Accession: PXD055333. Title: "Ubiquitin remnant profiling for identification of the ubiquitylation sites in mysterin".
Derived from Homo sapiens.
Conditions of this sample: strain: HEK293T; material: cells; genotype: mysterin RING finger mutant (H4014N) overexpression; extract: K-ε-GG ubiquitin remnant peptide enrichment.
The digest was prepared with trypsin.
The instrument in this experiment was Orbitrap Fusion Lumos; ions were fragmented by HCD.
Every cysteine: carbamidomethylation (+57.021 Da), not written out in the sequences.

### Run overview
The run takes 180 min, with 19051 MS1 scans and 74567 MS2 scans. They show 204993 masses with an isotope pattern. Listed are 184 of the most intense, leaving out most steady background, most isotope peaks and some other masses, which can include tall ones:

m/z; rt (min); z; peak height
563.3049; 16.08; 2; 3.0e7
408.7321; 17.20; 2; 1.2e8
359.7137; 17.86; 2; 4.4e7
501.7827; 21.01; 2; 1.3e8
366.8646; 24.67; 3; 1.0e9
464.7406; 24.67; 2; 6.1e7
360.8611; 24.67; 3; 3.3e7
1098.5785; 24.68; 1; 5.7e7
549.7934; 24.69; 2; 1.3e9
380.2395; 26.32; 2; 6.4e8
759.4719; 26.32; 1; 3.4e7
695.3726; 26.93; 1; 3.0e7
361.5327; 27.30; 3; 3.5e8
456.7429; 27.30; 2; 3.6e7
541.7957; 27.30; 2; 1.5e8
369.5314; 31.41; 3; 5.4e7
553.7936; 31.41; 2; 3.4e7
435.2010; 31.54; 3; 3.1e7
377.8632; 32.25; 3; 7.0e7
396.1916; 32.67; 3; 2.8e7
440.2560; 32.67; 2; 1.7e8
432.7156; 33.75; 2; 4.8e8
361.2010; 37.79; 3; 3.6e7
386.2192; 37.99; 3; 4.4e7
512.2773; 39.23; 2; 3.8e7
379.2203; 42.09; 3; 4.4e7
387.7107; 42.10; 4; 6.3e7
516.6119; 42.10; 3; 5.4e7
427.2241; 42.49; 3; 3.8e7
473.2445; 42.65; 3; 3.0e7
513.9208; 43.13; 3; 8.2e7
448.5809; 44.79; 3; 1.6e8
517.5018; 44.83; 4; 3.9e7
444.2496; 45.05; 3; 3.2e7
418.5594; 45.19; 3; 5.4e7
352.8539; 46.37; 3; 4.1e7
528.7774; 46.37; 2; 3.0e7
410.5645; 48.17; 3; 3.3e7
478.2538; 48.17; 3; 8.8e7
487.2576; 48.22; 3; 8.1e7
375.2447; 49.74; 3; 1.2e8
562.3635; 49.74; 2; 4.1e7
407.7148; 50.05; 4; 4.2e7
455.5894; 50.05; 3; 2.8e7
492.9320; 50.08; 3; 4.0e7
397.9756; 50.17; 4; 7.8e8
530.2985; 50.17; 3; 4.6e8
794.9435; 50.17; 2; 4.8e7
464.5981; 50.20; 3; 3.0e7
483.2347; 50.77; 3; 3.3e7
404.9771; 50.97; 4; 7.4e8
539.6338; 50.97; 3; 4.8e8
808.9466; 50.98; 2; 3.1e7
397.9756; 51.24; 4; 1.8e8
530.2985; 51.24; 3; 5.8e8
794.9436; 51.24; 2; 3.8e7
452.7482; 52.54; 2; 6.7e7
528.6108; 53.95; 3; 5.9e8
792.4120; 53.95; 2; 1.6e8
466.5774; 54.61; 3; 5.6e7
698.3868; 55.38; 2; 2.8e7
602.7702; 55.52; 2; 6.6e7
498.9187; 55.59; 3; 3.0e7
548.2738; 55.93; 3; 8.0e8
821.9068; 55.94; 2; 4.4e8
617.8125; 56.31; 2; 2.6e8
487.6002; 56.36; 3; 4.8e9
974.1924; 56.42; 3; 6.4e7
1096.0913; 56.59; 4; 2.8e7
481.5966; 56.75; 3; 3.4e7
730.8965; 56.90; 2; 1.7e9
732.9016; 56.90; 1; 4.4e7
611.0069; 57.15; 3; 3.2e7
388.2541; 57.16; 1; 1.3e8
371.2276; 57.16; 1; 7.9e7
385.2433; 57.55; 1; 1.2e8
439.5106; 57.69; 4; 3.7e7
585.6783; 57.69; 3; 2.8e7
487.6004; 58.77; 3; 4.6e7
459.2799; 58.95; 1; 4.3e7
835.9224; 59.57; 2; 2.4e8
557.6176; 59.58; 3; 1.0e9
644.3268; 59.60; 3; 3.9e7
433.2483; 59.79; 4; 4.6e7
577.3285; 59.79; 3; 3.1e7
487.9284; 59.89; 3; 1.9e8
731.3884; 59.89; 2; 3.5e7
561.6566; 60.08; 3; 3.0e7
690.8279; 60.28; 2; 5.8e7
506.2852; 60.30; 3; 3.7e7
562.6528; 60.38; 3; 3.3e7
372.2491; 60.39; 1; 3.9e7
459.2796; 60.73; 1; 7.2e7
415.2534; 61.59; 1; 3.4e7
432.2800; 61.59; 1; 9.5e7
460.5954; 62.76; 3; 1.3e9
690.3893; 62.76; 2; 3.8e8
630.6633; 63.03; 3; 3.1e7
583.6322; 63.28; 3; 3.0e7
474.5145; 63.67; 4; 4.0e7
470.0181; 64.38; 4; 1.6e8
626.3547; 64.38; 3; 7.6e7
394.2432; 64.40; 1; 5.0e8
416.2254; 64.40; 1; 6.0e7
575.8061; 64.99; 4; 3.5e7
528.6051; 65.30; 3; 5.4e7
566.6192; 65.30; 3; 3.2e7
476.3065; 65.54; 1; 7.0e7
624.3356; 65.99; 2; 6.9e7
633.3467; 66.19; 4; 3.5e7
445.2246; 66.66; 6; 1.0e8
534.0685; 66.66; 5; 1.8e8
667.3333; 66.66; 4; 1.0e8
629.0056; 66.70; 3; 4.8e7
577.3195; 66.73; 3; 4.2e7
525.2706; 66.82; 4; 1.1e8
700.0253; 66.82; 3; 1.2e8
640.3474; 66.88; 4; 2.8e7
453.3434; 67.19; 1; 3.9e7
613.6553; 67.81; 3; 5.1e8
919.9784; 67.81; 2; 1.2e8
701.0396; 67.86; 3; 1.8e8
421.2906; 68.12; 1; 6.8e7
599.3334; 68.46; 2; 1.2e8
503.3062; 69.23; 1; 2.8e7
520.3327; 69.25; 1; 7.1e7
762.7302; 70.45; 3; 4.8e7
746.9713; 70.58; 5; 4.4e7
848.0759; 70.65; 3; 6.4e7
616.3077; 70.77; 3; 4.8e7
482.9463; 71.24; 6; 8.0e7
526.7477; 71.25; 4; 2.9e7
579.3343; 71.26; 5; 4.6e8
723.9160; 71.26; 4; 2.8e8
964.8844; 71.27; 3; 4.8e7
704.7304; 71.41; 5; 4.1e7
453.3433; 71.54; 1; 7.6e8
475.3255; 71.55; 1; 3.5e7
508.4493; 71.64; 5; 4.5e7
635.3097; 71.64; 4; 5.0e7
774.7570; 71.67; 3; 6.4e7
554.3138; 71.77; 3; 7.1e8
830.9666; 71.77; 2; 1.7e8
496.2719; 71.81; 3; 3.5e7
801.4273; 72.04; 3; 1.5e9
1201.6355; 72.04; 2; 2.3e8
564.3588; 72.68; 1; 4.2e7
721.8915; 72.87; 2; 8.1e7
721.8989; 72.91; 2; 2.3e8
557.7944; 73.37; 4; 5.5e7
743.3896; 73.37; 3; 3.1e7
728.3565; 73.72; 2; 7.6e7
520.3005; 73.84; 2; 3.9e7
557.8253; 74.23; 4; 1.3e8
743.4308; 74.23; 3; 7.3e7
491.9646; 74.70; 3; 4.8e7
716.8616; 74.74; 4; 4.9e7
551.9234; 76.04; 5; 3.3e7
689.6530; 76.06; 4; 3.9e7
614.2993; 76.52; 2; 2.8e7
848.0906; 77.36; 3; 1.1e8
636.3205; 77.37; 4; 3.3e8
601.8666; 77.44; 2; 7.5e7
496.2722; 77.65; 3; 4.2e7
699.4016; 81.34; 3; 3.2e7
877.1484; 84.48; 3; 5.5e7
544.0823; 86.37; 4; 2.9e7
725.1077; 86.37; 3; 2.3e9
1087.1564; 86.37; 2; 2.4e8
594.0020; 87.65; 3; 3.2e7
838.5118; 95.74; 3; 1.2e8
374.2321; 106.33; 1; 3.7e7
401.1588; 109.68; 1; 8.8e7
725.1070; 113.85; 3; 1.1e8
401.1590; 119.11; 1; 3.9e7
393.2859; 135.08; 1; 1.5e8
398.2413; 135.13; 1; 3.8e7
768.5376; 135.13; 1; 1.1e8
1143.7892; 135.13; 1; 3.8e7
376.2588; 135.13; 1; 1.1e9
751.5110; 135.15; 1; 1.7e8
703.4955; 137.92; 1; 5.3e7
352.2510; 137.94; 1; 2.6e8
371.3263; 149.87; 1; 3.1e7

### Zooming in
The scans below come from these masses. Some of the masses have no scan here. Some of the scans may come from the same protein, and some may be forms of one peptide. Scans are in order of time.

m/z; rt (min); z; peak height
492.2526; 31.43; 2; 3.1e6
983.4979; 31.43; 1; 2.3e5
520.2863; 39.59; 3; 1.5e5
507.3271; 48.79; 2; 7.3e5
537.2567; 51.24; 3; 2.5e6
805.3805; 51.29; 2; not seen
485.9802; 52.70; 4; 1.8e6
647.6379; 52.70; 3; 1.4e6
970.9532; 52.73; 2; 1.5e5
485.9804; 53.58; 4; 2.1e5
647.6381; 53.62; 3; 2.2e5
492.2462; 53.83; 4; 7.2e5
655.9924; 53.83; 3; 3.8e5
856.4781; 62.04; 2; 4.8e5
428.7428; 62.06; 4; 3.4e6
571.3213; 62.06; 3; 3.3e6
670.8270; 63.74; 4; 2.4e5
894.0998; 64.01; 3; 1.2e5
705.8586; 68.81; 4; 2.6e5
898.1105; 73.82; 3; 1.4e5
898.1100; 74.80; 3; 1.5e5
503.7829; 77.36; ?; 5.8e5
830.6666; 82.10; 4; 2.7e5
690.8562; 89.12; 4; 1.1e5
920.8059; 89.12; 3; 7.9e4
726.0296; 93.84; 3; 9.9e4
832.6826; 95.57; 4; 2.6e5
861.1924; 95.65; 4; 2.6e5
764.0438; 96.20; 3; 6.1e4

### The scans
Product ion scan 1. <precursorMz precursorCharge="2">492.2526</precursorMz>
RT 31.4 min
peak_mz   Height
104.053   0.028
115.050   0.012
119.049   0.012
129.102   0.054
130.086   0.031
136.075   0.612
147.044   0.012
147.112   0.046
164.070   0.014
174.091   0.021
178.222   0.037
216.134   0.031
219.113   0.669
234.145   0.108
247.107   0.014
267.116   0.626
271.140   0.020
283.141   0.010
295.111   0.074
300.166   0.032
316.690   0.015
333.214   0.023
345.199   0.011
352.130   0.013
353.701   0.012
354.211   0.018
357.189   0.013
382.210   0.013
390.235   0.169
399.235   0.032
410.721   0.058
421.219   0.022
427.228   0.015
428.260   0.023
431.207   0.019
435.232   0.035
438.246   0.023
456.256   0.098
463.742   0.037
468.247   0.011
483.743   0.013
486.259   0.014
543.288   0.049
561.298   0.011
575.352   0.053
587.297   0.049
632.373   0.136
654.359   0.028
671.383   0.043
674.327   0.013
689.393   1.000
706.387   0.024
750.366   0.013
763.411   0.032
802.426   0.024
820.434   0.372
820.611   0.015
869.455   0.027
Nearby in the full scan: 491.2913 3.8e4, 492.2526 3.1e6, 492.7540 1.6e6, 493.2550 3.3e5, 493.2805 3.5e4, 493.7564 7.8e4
What each peak is: 147.112 (y1), 234.145 (y2), 333.214 (y3), 390.235 (y4), 632.373 (y5), 316.690 (y5²⁺), 689.393 (y6), 345.199 (y6²⁺), 820.434 (y7), 410.721 (y7²⁺), 295.111 (b2), 352.130 (b3), 750.366 (b6), 129.102 (y1-H2O), 130.086 (y1-NH3), 216.134 (y2-H2O), 671.383 (y6-H2O), 802.426 (y7-H2O), 267.116 (a2), 483.743 (prec-NH3²⁺), 300.166 (internal GK[GG]), 357.189 (internal GK[GG]G), 399.235 (internal K[GG]GV), 431.207 (internal MGK[GG]), 456.256 (internal GK[GG]GV), 104.053 (imm. M), 136.075 (imm. Y)
Candidate peptides: {"YMGK[GG]GVSK": "secure, 99%"}
Protein: Alpha-enolase (ENO1, P06733)

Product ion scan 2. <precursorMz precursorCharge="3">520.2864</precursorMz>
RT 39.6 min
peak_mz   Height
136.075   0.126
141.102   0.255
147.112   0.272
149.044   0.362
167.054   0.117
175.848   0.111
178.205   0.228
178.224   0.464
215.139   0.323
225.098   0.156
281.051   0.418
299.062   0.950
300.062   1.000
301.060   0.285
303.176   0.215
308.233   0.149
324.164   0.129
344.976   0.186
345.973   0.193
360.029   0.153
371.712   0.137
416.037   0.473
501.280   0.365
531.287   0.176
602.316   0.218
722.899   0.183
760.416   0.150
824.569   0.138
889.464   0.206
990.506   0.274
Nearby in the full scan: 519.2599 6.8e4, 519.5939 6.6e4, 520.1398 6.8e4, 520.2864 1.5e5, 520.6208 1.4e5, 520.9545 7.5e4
What each peak is: 147.112 (y1), 760.416 (y6), 889.464 (y7), 990.506 (y8), 602.316 (y10²⁺)
Candidate peptides: {"K[GG]LNVTEQEKIDK": "probable, 90%"}
Protein: Alpha-enolase (ENO1, P06733)

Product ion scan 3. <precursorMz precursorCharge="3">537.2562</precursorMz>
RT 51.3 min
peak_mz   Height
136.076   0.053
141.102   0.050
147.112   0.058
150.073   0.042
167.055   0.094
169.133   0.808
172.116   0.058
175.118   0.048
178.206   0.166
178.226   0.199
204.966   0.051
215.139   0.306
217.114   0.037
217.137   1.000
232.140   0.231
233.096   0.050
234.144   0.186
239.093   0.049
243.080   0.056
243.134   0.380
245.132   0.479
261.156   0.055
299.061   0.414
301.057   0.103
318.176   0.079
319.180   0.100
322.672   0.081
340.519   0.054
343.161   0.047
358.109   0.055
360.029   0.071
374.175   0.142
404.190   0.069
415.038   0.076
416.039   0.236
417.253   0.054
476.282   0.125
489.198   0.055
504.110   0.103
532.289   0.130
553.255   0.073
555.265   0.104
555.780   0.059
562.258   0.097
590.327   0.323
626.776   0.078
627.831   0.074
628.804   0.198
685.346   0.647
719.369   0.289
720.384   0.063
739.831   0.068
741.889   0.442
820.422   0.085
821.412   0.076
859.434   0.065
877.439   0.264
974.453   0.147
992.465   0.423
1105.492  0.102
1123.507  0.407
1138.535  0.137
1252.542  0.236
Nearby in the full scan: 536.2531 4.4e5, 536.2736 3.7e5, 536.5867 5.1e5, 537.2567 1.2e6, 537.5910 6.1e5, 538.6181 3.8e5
What each peak is: 147.112 (y1), 234.144 (y2), 476.282 (y3), 590.327 (y4), 719.369 (y5), 820.422 (y6), 877.439 (y7), 992.465 (y8), 1123.507 (y9), 562.258 (y9²⁺), 1252.542 (y10), 626.776 (y10²⁺), 245.132 (b2), 859.434 (y7-H2O), 974.453 (y8-H2O), 1105.492 (y9-H2O), 553.255 (y9-H2O²⁺), 739.831 (y12-H2O²⁺), 217.137 (a2), 215.139 (internal IE-CO), 243.134 (internal IE), 374.175 (internal MIE), 489.198 (internal IEMD)
Candidate peptides: {"LMIEMDGTENK[GG]SK": "secure, 99%"}
Protein: Alpha-enolase (ENO1, P06733)

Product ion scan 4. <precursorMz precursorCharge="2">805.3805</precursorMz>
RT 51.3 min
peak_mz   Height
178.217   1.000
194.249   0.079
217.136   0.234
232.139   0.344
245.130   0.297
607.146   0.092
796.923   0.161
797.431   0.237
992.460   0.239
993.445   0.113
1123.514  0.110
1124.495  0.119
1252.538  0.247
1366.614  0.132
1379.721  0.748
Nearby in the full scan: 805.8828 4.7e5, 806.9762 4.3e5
Same neutral mass as scan 3, at another charge and at about the same time. The peaks in common include scan 3's b2, y8, y9 and y10.
What each peak is: 992.460 (y8), 1123.514 (y9), 1252.538 (y10), 245.130 (b2), 217.136 (a2)
Candidate peptides: {"LMIEMDGTENK[GG]SK": "probable, 85%", "LMIEMDGTENKSK[GG]": "outside chance, 5%"}
Same sequence; the site is what is uncertain.
Protein: Alpha-enolase (ENO1, P06733)

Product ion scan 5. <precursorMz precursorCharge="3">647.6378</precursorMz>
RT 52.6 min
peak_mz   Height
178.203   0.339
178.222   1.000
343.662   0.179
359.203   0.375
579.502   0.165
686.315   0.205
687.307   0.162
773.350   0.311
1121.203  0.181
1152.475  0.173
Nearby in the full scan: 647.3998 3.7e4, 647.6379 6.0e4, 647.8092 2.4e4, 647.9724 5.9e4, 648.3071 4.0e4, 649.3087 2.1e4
What each peak is: 359.203 (y3), 686.315 (y6), 343.662 (y6²⁺), 773.350 (y7), 687.307 (y11-NH3²⁺)
Candidate peptides: {"SGKYDLDFK[GG]SPDDPSR": "outside chance, 30%", "SGK[GG]YDLDFKSPDDPSR": "outside chance, 30%"}
Same sequence; the site is what is uncertain.
Protein: Alpha-enolase (ENO1, P06733), if the peptide is right

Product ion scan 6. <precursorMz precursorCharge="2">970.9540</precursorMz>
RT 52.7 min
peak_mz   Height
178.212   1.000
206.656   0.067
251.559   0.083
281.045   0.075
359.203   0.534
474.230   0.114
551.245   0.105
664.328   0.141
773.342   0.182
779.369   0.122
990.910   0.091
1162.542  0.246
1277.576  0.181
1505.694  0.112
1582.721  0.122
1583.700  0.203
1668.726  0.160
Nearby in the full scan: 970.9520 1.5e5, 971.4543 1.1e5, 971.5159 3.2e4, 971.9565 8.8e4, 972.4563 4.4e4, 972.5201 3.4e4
What each peak is: 359.203 (y3), 474.230 (y4), 773.342 (y7), 1162.542 (y9), 1277.576 (y10), 1505.694 (y12), 1668.726 (y13), 551.245 (b5), 664.328 (b6), 779.369 (b7), 1582.721 (b13)
Candidate peptides: {"SGKYDLDFK[GG]SPDDPSR": "secure, 99%"}
Protein: Alpha-enolase (ENO1, P06733)

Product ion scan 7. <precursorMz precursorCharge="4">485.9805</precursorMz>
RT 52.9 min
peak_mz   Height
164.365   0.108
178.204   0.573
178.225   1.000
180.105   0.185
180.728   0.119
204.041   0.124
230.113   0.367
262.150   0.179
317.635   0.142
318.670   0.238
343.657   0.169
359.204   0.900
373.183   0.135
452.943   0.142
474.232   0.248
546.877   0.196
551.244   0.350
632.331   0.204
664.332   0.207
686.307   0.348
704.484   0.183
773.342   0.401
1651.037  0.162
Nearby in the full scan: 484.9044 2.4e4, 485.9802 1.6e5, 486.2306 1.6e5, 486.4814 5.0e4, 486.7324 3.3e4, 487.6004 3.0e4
The same neutral mass as scan 6, in a different charge state and at about the same time. The peaks in common include that scan's b5, b6, y3, y4 and y7.
What each peak is: 262.150 (y2), 359.204 (y3), 180.105 (y3²⁺), 474.232 (y4), 686.307 (y6), 343.657 (y6²⁺), 773.342 (y7), 551.244 (b5), 664.332 (b6)
Candidate peptides: {"SGKYDLDFK[GG]SPDDPSR": "probable, 90%"}
Protein: Alpha-enolase (ENO1, P06733)

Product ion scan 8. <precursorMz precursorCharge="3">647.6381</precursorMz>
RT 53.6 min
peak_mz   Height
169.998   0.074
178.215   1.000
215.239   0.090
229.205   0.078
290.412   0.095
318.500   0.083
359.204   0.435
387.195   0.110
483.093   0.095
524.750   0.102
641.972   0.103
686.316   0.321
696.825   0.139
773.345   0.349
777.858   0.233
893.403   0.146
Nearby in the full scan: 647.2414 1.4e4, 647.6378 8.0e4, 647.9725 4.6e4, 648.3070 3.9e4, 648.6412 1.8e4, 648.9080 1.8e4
Same neutral mass as scan 7, in a different charge state. A modification may sit on another residue here, which would move the fragments between the two sites. Recurring here: that scan's y3, y6 and y7.
What each peak is: 359.204 (y3), 686.316 (y6), 773.345 (y7), 524.750 (y9²⁺), 777.858 (y13²⁺), 387.195 (b3), 893.403 (b7), 641.972 (prec-NH3³⁺)
Candidate peptides: {"SGK[GG]YDLDFKSPDDPSR": "probable, 90%"}
Protein: Alpha-enolase (ENO1, P06733)

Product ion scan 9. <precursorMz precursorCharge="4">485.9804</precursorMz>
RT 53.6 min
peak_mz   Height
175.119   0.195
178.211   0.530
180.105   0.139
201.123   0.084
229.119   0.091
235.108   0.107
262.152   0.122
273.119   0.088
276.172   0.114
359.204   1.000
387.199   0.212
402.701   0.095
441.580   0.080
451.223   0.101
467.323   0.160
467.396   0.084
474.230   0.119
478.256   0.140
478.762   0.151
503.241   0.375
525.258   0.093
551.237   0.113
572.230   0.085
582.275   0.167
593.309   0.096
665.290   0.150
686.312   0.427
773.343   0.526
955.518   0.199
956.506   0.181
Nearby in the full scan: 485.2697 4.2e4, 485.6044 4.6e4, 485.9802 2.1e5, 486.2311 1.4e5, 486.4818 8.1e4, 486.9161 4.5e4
The same neutral mass as scan 8, at another charge and at about the same time. Shared peaks include scan 8's b3, y3, y6 and y7.
What each peak is: 175.119 (y1), 262.152 (y2), 359.204 (y3), 180.105 (y3²⁺), 474.230 (y4), 686.312 (y6), 773.343 (y7), 451.223 (y8²⁺), 582.275 (y10²⁺), 387.199 (b3), 665.290 (b5), 572.230 (y5-NH3), 201.123 (internal DL-CO), 229.119 (internal DL), 276.172 (internal FK)
Candidate peptides: {"SGK[GG]YDLDFKSPDDPSR": "secure, 99%"}
Protein: Alpha-enolase (ENO1, P06733)

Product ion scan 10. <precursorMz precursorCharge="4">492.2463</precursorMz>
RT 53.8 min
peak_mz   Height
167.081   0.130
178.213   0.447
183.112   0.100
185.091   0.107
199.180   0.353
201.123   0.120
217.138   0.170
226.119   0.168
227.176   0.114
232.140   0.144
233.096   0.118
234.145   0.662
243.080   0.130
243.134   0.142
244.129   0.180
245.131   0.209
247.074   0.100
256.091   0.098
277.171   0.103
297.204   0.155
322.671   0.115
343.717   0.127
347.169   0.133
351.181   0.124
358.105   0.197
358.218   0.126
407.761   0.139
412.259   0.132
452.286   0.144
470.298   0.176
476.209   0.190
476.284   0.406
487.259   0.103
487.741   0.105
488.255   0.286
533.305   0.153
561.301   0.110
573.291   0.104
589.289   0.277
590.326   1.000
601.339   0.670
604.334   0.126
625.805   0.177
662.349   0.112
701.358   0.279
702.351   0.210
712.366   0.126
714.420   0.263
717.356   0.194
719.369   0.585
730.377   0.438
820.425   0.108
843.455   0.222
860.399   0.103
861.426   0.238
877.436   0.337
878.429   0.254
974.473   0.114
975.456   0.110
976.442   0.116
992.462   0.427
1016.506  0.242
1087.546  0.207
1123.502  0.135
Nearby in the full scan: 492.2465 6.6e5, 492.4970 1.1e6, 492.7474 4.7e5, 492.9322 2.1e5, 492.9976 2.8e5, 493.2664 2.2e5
Relative to scan 3, this peptide measures about 356.21 Da heavier. The peaks in common include scan 3's y2, y3, y4, y5, y6, y7, y8 and y9. Moved by the same mass: scan 3's b2 to 601.339 (b5 here).
What each peak is: 234.145 (y2), 476.284 (y3), 590.326 (y4), 719.369 (y5), 820.425 (y6), 877.436 (y7), 992.462 (y8), 1123.502 (y9), 470.298 (b4), 601.339 (b5), 714.420 (b6), 843.455 (b7), 573.291 (y4-NH3), 701.358 (y5-H2O), 702.351 (y5-NH3), 351.181 (y5-H2O²⁺), 860.399 (y7-NH3), 452.286 (b4-H2O), 201.123 (a2), 487.741 (prec-H2O⁴⁺), 217.138 (internal LM-CO), 243.134 (internal IE), 244.129 (internal DK), 245.131 (internal LM), 247.074 (internal MD), 358.218 (internal LMI), 487.259 (internal LMIE), 488.255 (internal DKLM)
Candidate peptides: {"IDKLMIEMDGTENK[GG]SK": "secure, 99%"}
Protein: Alpha-enolase (ENO1, P06733)

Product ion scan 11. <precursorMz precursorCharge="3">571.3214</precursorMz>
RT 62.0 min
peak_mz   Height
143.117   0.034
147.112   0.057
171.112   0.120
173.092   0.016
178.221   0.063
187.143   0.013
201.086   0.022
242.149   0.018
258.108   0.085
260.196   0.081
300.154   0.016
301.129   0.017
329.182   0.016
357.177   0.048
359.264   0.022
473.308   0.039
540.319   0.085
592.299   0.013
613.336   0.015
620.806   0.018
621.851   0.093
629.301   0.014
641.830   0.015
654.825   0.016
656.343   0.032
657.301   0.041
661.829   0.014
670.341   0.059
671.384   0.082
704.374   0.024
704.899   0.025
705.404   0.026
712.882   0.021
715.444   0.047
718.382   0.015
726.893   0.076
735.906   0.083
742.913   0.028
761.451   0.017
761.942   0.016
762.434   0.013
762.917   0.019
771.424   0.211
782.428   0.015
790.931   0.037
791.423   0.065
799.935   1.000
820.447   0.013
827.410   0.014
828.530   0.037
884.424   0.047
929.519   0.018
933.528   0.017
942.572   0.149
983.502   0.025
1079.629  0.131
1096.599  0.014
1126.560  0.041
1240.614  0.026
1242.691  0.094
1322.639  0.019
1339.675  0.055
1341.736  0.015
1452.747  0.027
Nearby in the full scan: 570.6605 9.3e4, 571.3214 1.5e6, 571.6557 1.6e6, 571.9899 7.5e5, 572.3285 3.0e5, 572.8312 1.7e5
What each peak is: 147.112 (y1), 260.196 (y2), 359.264 (y3), 473.308 (y4), 715.444 (y5), 828.530 (y6), 942.572 (y7), 1079.629 (y8), 540.319 (y8²⁺), 1242.691 (y9), 621.851 (y9²⁺), 671.384 (y10²⁺), 735.906 (y11²⁺), 771.424 (y12²⁺), 799.935 (y13²⁺), 171.112 (b2), 242.149 (b3), 884.424 (b8), 1452.747 (b12), 613.336 (y9-NH3²⁺), 762.917 (y12-NH3²⁺), 790.931 (y13-H2O²⁺), 791.423 (y13-NH3²⁺), 143.117 (a2), 173.092 (internal AE-CO), 201.086 (internal AE), 258.108 (internal GAE), 300.154 (internal AEV), 301.129 (internal YH), 357.177 (internal GAEV)
Candidate peptides: {"IGAEVYHNLK[GG]NVIK": "secure, 99%"}
Protein: Alpha-enolase (ENO1, P06733)

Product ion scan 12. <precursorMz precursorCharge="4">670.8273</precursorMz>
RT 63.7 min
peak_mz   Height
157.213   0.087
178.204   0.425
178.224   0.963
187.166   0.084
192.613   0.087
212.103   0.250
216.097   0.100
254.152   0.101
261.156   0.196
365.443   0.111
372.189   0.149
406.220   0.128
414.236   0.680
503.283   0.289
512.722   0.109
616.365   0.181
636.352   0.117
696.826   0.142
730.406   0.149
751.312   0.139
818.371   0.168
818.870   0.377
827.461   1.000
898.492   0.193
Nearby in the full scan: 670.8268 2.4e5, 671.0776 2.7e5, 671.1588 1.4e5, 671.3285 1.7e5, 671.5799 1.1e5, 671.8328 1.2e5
What each peak is: 261.156 (y2), 503.283 (y4), 616.365 (y5), 730.406 (y6), 827.461 (y7), 414.236 (y7²⁺), 898.492 (y8), 372.189 (b2), 696.826 (b12²⁺), 818.371 (b15²⁺), 212.103 (internal PN), 216.097 (internal TN)
Candidate peptides: {"EK[GG]YGKDATNVGDEGGFAPNILENK": "uncertain, 55%", "EKYGK[GG]DATNVGDEGGFAPNILENK": "outside chance, 30%"}
Same sequence; the site is what is uncertain.
Protein: Alpha-enolase (ENO1, P06733)

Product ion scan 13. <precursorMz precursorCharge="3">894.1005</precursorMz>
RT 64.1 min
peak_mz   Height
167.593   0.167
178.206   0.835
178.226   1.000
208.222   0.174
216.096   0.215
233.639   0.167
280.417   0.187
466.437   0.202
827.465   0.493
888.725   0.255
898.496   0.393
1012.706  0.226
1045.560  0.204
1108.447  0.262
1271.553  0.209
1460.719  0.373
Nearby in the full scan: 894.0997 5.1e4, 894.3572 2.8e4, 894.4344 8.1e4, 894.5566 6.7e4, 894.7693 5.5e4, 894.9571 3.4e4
What each peak is: 827.465 (y7), 898.496 (y8), 1045.560 (y9), 1460.719 (y14)
Candidate peptides: {"EK[GG]YGKDATNVGDEGGFAPNILENK": "outside chance, 30%", "EKYGK[GG]DATNVGDEGGFAPNILENK": "outside chance, 30%"}
Same sequence; the site is what is uncertain.
Protein: Alpha-enolase (ENO1, P06733), if the peptide is right

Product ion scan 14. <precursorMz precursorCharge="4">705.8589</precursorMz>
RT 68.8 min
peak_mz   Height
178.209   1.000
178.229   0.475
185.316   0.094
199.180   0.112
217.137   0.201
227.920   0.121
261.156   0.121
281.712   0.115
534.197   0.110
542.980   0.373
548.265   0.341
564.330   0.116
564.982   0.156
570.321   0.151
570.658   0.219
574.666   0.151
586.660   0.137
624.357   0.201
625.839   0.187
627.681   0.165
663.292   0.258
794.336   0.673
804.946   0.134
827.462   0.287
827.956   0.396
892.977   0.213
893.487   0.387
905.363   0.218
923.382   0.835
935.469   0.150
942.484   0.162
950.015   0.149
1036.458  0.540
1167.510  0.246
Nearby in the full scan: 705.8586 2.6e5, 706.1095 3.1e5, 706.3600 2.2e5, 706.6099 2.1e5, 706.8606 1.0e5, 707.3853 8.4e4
What each peak is: 261.156 (y2), 548.265 (y5), 663.292 (y6), 794.336 (y7), 923.382 (y8), 1036.458 (y9), 1167.510 (y10), 942.484 (b8), 827.462 (b13²⁺), 892.977 (b14²⁺), 905.363 (y8-H2O), 827.956 (b13²⁺ M+1), 893.487 (b14²⁺ M+1)
Candidate peptides: {"KLNVTEQEKIDK[GG]LMIEMDGTENK": "uncertain, 45%", "KLNVTEQEK[GG]IDKLMIEMDGTENK": "uncertain, 40%", "K[GG]LNVTEQEKIDKLMIEMDGTENK": "outside chance, 5%"}
Same sequence; the site is what is uncertain.
Protein: Alpha-enolase (ENO1, P06733)

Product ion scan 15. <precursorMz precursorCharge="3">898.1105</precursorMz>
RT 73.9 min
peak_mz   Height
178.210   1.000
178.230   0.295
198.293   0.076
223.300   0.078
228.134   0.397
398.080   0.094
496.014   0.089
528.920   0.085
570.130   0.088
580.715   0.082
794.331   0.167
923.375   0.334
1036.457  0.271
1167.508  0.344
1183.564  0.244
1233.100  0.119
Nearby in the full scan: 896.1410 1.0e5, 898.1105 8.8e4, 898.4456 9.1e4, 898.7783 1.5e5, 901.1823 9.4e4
What each peak is: 794.331 (y7), 923.375 (y8), 1036.457 (y9), 1167.508 (y10), 1183.564 (y19²⁺), 1233.100 (y20²⁺), 228.134 (b2)
Candidate peptides: {"LNVTEQEKIDK[GG]LMIEMDGTENK": "uncertain, 45%", "LNVTEQEK[GG]IDKLMIEMDGTENK": "uncertain, 40%"}
Same sequence; the site is what is uncertain.
Protein: Alpha-enolase (ENO1, P06733)

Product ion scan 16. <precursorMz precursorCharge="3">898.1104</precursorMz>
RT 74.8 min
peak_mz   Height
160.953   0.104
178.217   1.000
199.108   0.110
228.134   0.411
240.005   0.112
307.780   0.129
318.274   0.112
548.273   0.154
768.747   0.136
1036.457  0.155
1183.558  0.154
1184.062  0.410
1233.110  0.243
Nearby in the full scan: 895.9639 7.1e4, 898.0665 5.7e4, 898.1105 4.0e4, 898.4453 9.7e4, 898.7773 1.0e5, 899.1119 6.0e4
What each peak is: 548.273 (y5), 1036.457 (y9), 1183.558 (y19²⁺), 1233.110 (y20²⁺), 228.134 (b2), 1184.062 (y19²⁺ M+1)
Candidate peptides: {"LNVTEQEK[GG]IDKLMIEMDGTENK": "outside chance, 35%", "LNVTEQEKIDK[GG]LMIEMDGTENK": "outside chance, 20%"}
Same sequence; the site is what is uncertain.
Protein: Alpha-enolase (ENO1, P06733), if the peptide is right

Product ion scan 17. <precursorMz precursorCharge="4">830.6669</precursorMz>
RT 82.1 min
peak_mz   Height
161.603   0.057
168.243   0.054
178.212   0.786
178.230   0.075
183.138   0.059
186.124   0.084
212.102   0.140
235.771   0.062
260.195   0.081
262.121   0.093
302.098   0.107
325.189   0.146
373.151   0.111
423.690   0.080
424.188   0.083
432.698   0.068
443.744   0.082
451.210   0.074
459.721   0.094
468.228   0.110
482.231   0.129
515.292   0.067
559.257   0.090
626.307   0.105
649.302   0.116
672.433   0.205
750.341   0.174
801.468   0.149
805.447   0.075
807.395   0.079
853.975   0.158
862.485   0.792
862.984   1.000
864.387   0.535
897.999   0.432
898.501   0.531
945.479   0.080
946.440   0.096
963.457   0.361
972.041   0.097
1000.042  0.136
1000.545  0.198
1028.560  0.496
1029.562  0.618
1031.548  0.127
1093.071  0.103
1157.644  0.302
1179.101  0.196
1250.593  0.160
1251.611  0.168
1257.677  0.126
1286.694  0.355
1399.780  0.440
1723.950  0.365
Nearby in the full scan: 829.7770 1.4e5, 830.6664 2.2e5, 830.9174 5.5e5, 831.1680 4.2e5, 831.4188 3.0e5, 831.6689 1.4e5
What each peak is: 260.195 (y2), 672.433 (y6), 801.468 (y7), 1157.644 (y9), 1286.694 (y10), 1399.780 (y11), 1723.950 (y14), 862.485 (y14²⁺), 897.999 (y15²⁺), 1000.042 (y17²⁺), 1028.560 (y18²⁺), 1093.071 (y19²⁺), 1179.101 (y21²⁺), 649.302 (b5), 750.341 (b6), 864.387 (b7), 432.698 (b7²⁺), 963.457 (b8), 482.231 (b8²⁺), 805.447 (y13-NH3²⁺), 853.975 (y14-NH3²⁺), 423.690 (b7-H2O²⁺), 424.188 (b7-NH3²⁺), 946.440 (b8-NH3), 559.257 (b10-H2O²⁺), 212.102 (internal PN), 302.098 (internal GDE), 325.189 (internal PNI), 862.984 (y14²⁺ M+1), 898.501 (y15²⁺ M+1), 1000.545 (y17²⁺ M+1)
Candidate peptides: {"YGK[GG]DATNVGDEGGFAPNILENK[GG]EGLELLK": "favoured, 70%"}
Protein: Alpha-enolase (ENO1, P06733), if the peptide is right

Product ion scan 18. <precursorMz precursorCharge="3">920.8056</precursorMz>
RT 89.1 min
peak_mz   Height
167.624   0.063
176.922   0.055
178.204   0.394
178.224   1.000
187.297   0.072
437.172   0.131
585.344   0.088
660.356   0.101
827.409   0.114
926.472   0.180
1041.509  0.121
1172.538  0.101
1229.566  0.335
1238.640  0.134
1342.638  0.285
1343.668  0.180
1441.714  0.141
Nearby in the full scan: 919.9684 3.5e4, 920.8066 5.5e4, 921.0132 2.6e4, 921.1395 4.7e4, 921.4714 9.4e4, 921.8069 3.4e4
What each peak is: 827.409 (y7), 926.472 (y8), 1041.509 (y9), 1172.538 (y10), 1229.566 (y11), 1342.638 (y12), 1441.714 (y13), 585.344 (b5), 660.356 (b12²⁺), 437.172 (internal GYTD)
Candidate peptides: {"TAIGK[GG]AGYTDKVVIGMDVAASEFFR": "uncertain, 50%", "TAIGKAGYTDK[GG]VVIGMDVAASEFFR": "uncertain, 40%"}
Same sequence; the site is what is uncertain.
Protein: Alpha-enolase (ENO1, P06733)

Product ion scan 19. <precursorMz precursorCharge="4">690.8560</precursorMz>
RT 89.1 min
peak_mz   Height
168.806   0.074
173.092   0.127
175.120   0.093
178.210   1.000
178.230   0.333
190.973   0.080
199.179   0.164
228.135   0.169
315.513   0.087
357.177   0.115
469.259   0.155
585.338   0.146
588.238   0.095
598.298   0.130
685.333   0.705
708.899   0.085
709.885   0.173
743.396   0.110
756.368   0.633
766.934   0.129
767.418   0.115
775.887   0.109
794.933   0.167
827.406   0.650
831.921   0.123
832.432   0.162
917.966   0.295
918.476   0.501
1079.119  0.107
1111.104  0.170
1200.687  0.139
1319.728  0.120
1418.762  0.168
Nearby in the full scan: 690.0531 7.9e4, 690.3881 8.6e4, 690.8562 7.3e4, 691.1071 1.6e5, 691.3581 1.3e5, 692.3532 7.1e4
What each peak is: 175.120 (y1), 469.259 (y3), 598.298 (y4), 685.333 (y5), 756.368 (y6), 827.406 (y7), 173.092 (b2), 585.338 (b5), 1418.762 (b13), 709.885 (b13²⁺), 794.933 (b15²⁺), 917.966 (b17²⁺), 357.177 (internal DVAA), 918.476 (b17²⁺ M+1)
Candidate peptides: {"TAIGK[GG]AGYTDKVVIGMDVAASEFFR": "favoured, 75%", "TAIGKAGYTDK[GG]VVIGMDVAASEFFR": "outside chance, 15%"}
Same sequence; the site is what is uncertain.
Protein: Alpha-enolase (ENO1, P06733)

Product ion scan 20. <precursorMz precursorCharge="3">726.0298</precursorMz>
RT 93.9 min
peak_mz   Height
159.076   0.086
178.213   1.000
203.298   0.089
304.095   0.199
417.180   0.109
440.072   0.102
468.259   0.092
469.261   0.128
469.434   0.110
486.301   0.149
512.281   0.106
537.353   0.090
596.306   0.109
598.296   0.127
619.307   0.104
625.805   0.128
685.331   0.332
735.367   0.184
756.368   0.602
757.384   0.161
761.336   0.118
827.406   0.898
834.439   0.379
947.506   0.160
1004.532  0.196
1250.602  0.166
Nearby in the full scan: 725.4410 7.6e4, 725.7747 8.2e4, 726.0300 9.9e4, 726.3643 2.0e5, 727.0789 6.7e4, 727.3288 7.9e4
What each peak is: 469.261 (y3), 598.296 (y4), 685.331 (y5), 756.368 (y6), 827.406 (y7), 735.367 (b7), 834.439 (b8), 947.506 (b9), 1004.532 (b10), 1250.602 (b12), 625.805 (b12²⁺), 159.076 (internal AS), 304.095 (internal GMD), 417.180 (internal IGMD)
Candidate peptides: {"AGYTDKVVIGMDVAASEFFR": "secure, 99%"}
Protein: Alpha-enolase (ENO1, P06733)

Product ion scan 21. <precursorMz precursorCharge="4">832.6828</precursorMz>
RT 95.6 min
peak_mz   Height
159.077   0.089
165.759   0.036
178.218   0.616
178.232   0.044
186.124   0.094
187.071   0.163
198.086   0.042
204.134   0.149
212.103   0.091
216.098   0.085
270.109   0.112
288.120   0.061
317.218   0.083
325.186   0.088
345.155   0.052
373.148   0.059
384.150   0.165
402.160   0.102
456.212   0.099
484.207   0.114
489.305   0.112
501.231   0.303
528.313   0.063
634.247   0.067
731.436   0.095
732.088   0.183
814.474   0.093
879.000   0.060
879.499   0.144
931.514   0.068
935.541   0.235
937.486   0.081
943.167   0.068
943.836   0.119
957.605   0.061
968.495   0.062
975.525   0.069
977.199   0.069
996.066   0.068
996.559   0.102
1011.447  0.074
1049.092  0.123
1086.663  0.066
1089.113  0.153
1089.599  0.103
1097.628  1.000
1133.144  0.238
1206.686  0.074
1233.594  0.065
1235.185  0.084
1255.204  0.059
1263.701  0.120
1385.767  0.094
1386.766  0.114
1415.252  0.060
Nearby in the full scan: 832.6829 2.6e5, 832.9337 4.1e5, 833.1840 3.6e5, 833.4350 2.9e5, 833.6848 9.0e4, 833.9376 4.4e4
What each peak is: 204.134 (y2), 317.218 (y3), 489.305 (y5), 731.436 (y6), 957.605 (y8), 1086.663 (y9), 814.474 (y14²⁺), 879.000 (y15²⁺), 935.541 (y16²⁺), 1049.092 (y18²⁺), 1097.628 (y19²⁺), 732.088 (y19³⁺), 1133.144 (y20²⁺), 1206.686 (y21²⁺), 1235.185 (y22²⁺), 1263.701 (y23²⁺), 943.167 (y26³⁺), 187.071 (b2), 288.120 (b3), 402.160 (b4), 501.231 (b5), 186.124 (y2-H2O), 1089.113 (y19-NH3²⁺), 1255.204 (y23-NH3²⁺), 270.109 (b3-H2O), 384.150 (b4-H2O), 484.207 (b5-NH3), 1233.594 (b24-H2O²⁺), 159.077 (a2), 198.086 (internal TN-H2O), 212.103 (internal PN), 216.098 (internal TN), 325.186 (internal PNI), 528.313 (internal LK[GG]TA)
Candidate peptides: {"DATNVGDEGGFAPNILENKEGLELLK[GG]TAIGK": "secure, 99%"}
Protein: Alpha-enolase (ENO1, P06733)

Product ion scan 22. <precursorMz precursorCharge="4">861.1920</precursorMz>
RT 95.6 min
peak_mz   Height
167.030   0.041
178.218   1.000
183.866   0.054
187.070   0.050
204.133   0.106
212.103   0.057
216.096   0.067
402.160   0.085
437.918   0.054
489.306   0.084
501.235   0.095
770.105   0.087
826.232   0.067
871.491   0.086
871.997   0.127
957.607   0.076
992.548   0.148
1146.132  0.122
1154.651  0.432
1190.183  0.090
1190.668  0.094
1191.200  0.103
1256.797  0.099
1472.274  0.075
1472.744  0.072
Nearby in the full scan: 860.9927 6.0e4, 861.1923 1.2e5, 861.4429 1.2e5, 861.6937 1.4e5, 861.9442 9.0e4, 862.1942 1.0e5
What each peak is: -
Candidate peptides: no peptide assigned

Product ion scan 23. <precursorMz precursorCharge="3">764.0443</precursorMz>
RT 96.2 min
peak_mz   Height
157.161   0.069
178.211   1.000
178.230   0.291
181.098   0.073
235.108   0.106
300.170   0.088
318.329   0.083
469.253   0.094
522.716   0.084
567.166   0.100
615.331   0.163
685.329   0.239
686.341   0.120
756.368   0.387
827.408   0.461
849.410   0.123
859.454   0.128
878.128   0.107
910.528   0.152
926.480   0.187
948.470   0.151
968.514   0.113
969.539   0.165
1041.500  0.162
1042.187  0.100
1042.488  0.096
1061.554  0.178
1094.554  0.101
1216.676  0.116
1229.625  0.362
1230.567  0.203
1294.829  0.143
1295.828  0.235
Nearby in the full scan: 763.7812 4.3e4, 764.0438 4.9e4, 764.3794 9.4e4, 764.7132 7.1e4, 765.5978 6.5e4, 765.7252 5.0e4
Against scan 20, this peptide measures about 114.04 Da heavier. Shared peaks include that scan's y3, y5, y6 and y7. Shifted by that mass: that scan's b7 to 849.410, b8 to 948.470, b9 to 1061.554.
What each peak is: 469.253 (y3), 685.329 (y5), 756.368 (y6), 827.408 (y7), 926.480 (y8), 1041.500 (y9), 849.410 (b7), 948.470 (b8), 1061.554 (b9)
Candidate peptides: {"AGYTDK[GG]VVIGMDVAASEFFR": "probable, 90%"}
Protein: Alpha-enolase (ENO1, P06733)

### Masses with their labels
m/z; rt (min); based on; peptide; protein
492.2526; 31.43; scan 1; YMGK[GG]GVSK; ENO1
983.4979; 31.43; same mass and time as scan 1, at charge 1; YMGK[GG]GVSK; ENO1
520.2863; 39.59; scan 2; K[GG]LNVTEQEKIDK; ENO1
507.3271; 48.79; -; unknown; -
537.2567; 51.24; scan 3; LMIEMDGTENK[GG]SK; ENO1
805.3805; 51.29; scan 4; LMIEMDGTENK[GG]SK (site uncertain); ENO1
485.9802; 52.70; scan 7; SGKYDLDFK[GG]SPDDPSR; ENO1
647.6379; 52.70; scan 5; SGKYDLDFK[GG]SPDDPSR (only a guess); ENO1, if the peptide is right
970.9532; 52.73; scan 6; SGKYDLDFK[GG]SPDDPSR; ENO1
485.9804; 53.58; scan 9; SGK[GG]YDLDFKSPDDPSR; ENO1
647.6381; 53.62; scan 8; SGK[GG]YDLDFKSPDDPSR; ENO1
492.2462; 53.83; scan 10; IDKLMIEMDGTENK[GG]SK; ENO1
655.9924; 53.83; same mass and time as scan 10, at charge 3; IDKLMIEMDGTENK[GG]SK; ENO1
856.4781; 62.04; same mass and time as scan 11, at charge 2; IGAEVYHNLK[GG]NVIK; ENO1
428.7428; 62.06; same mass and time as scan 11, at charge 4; IGAEVYHNLK[GG]NVIK; ENO1
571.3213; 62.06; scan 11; IGAEVYHNLK[GG]NVIK; ENO1
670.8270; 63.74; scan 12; EK[GG]YGKDATNVGDEGGFAPNILENK (site uncertain); ENO1
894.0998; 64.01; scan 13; EK[GG]YGKDATNVGDEGGFAPNILENK (only a guess); ENO1, if the peptide is right
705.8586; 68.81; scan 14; KLNVTEQEKIDK[GG]LMIEMDGTENK (site uncertain); ENO1
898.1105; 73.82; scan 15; LNVTEQEKIDK[GG]LMIEMDGTENK (site uncertain); ENO1
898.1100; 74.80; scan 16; LNVTEQEK[GG]IDKLMIEMDGTENK (only a guess); ENO1, if the peptide is right
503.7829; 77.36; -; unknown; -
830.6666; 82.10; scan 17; YGK[GG]DATNVGDEGGFAPNILENK[GG]EGLELLK (uncertain); ENO1, if the peptide is right
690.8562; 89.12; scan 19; TAIGK[GG]AGYTDKVVIGMDVAASEFFR (site uncertain); ENO1
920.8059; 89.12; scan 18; TAIGK[GG]AGYTDKVVIGMDVAASEFFR (site uncertain); ENO1
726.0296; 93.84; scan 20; AGYTDKVVIGMDVAASEFFR; ENO1
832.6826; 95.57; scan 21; DATNVGDEGGFAPNILENKEGLELLK[GG]TAIGK; ENO1
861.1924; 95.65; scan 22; unknown; -
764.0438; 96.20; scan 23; AGYTDK[GG]VVIGMDVAASEFFR; ENO1

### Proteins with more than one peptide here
- Scans 1, 2, 3, 4, 6, 7, 8, 9, 10, 11, 12, 14, 15, 18, 19, 20, 21 and 23: 12 peptides of Alpha-enolase (ENO1, P06733). These scans cover residues 57-64, 81-105 and 184-269 of its 434 residues. Scans 5, 13, 16 and 17 may belong here too.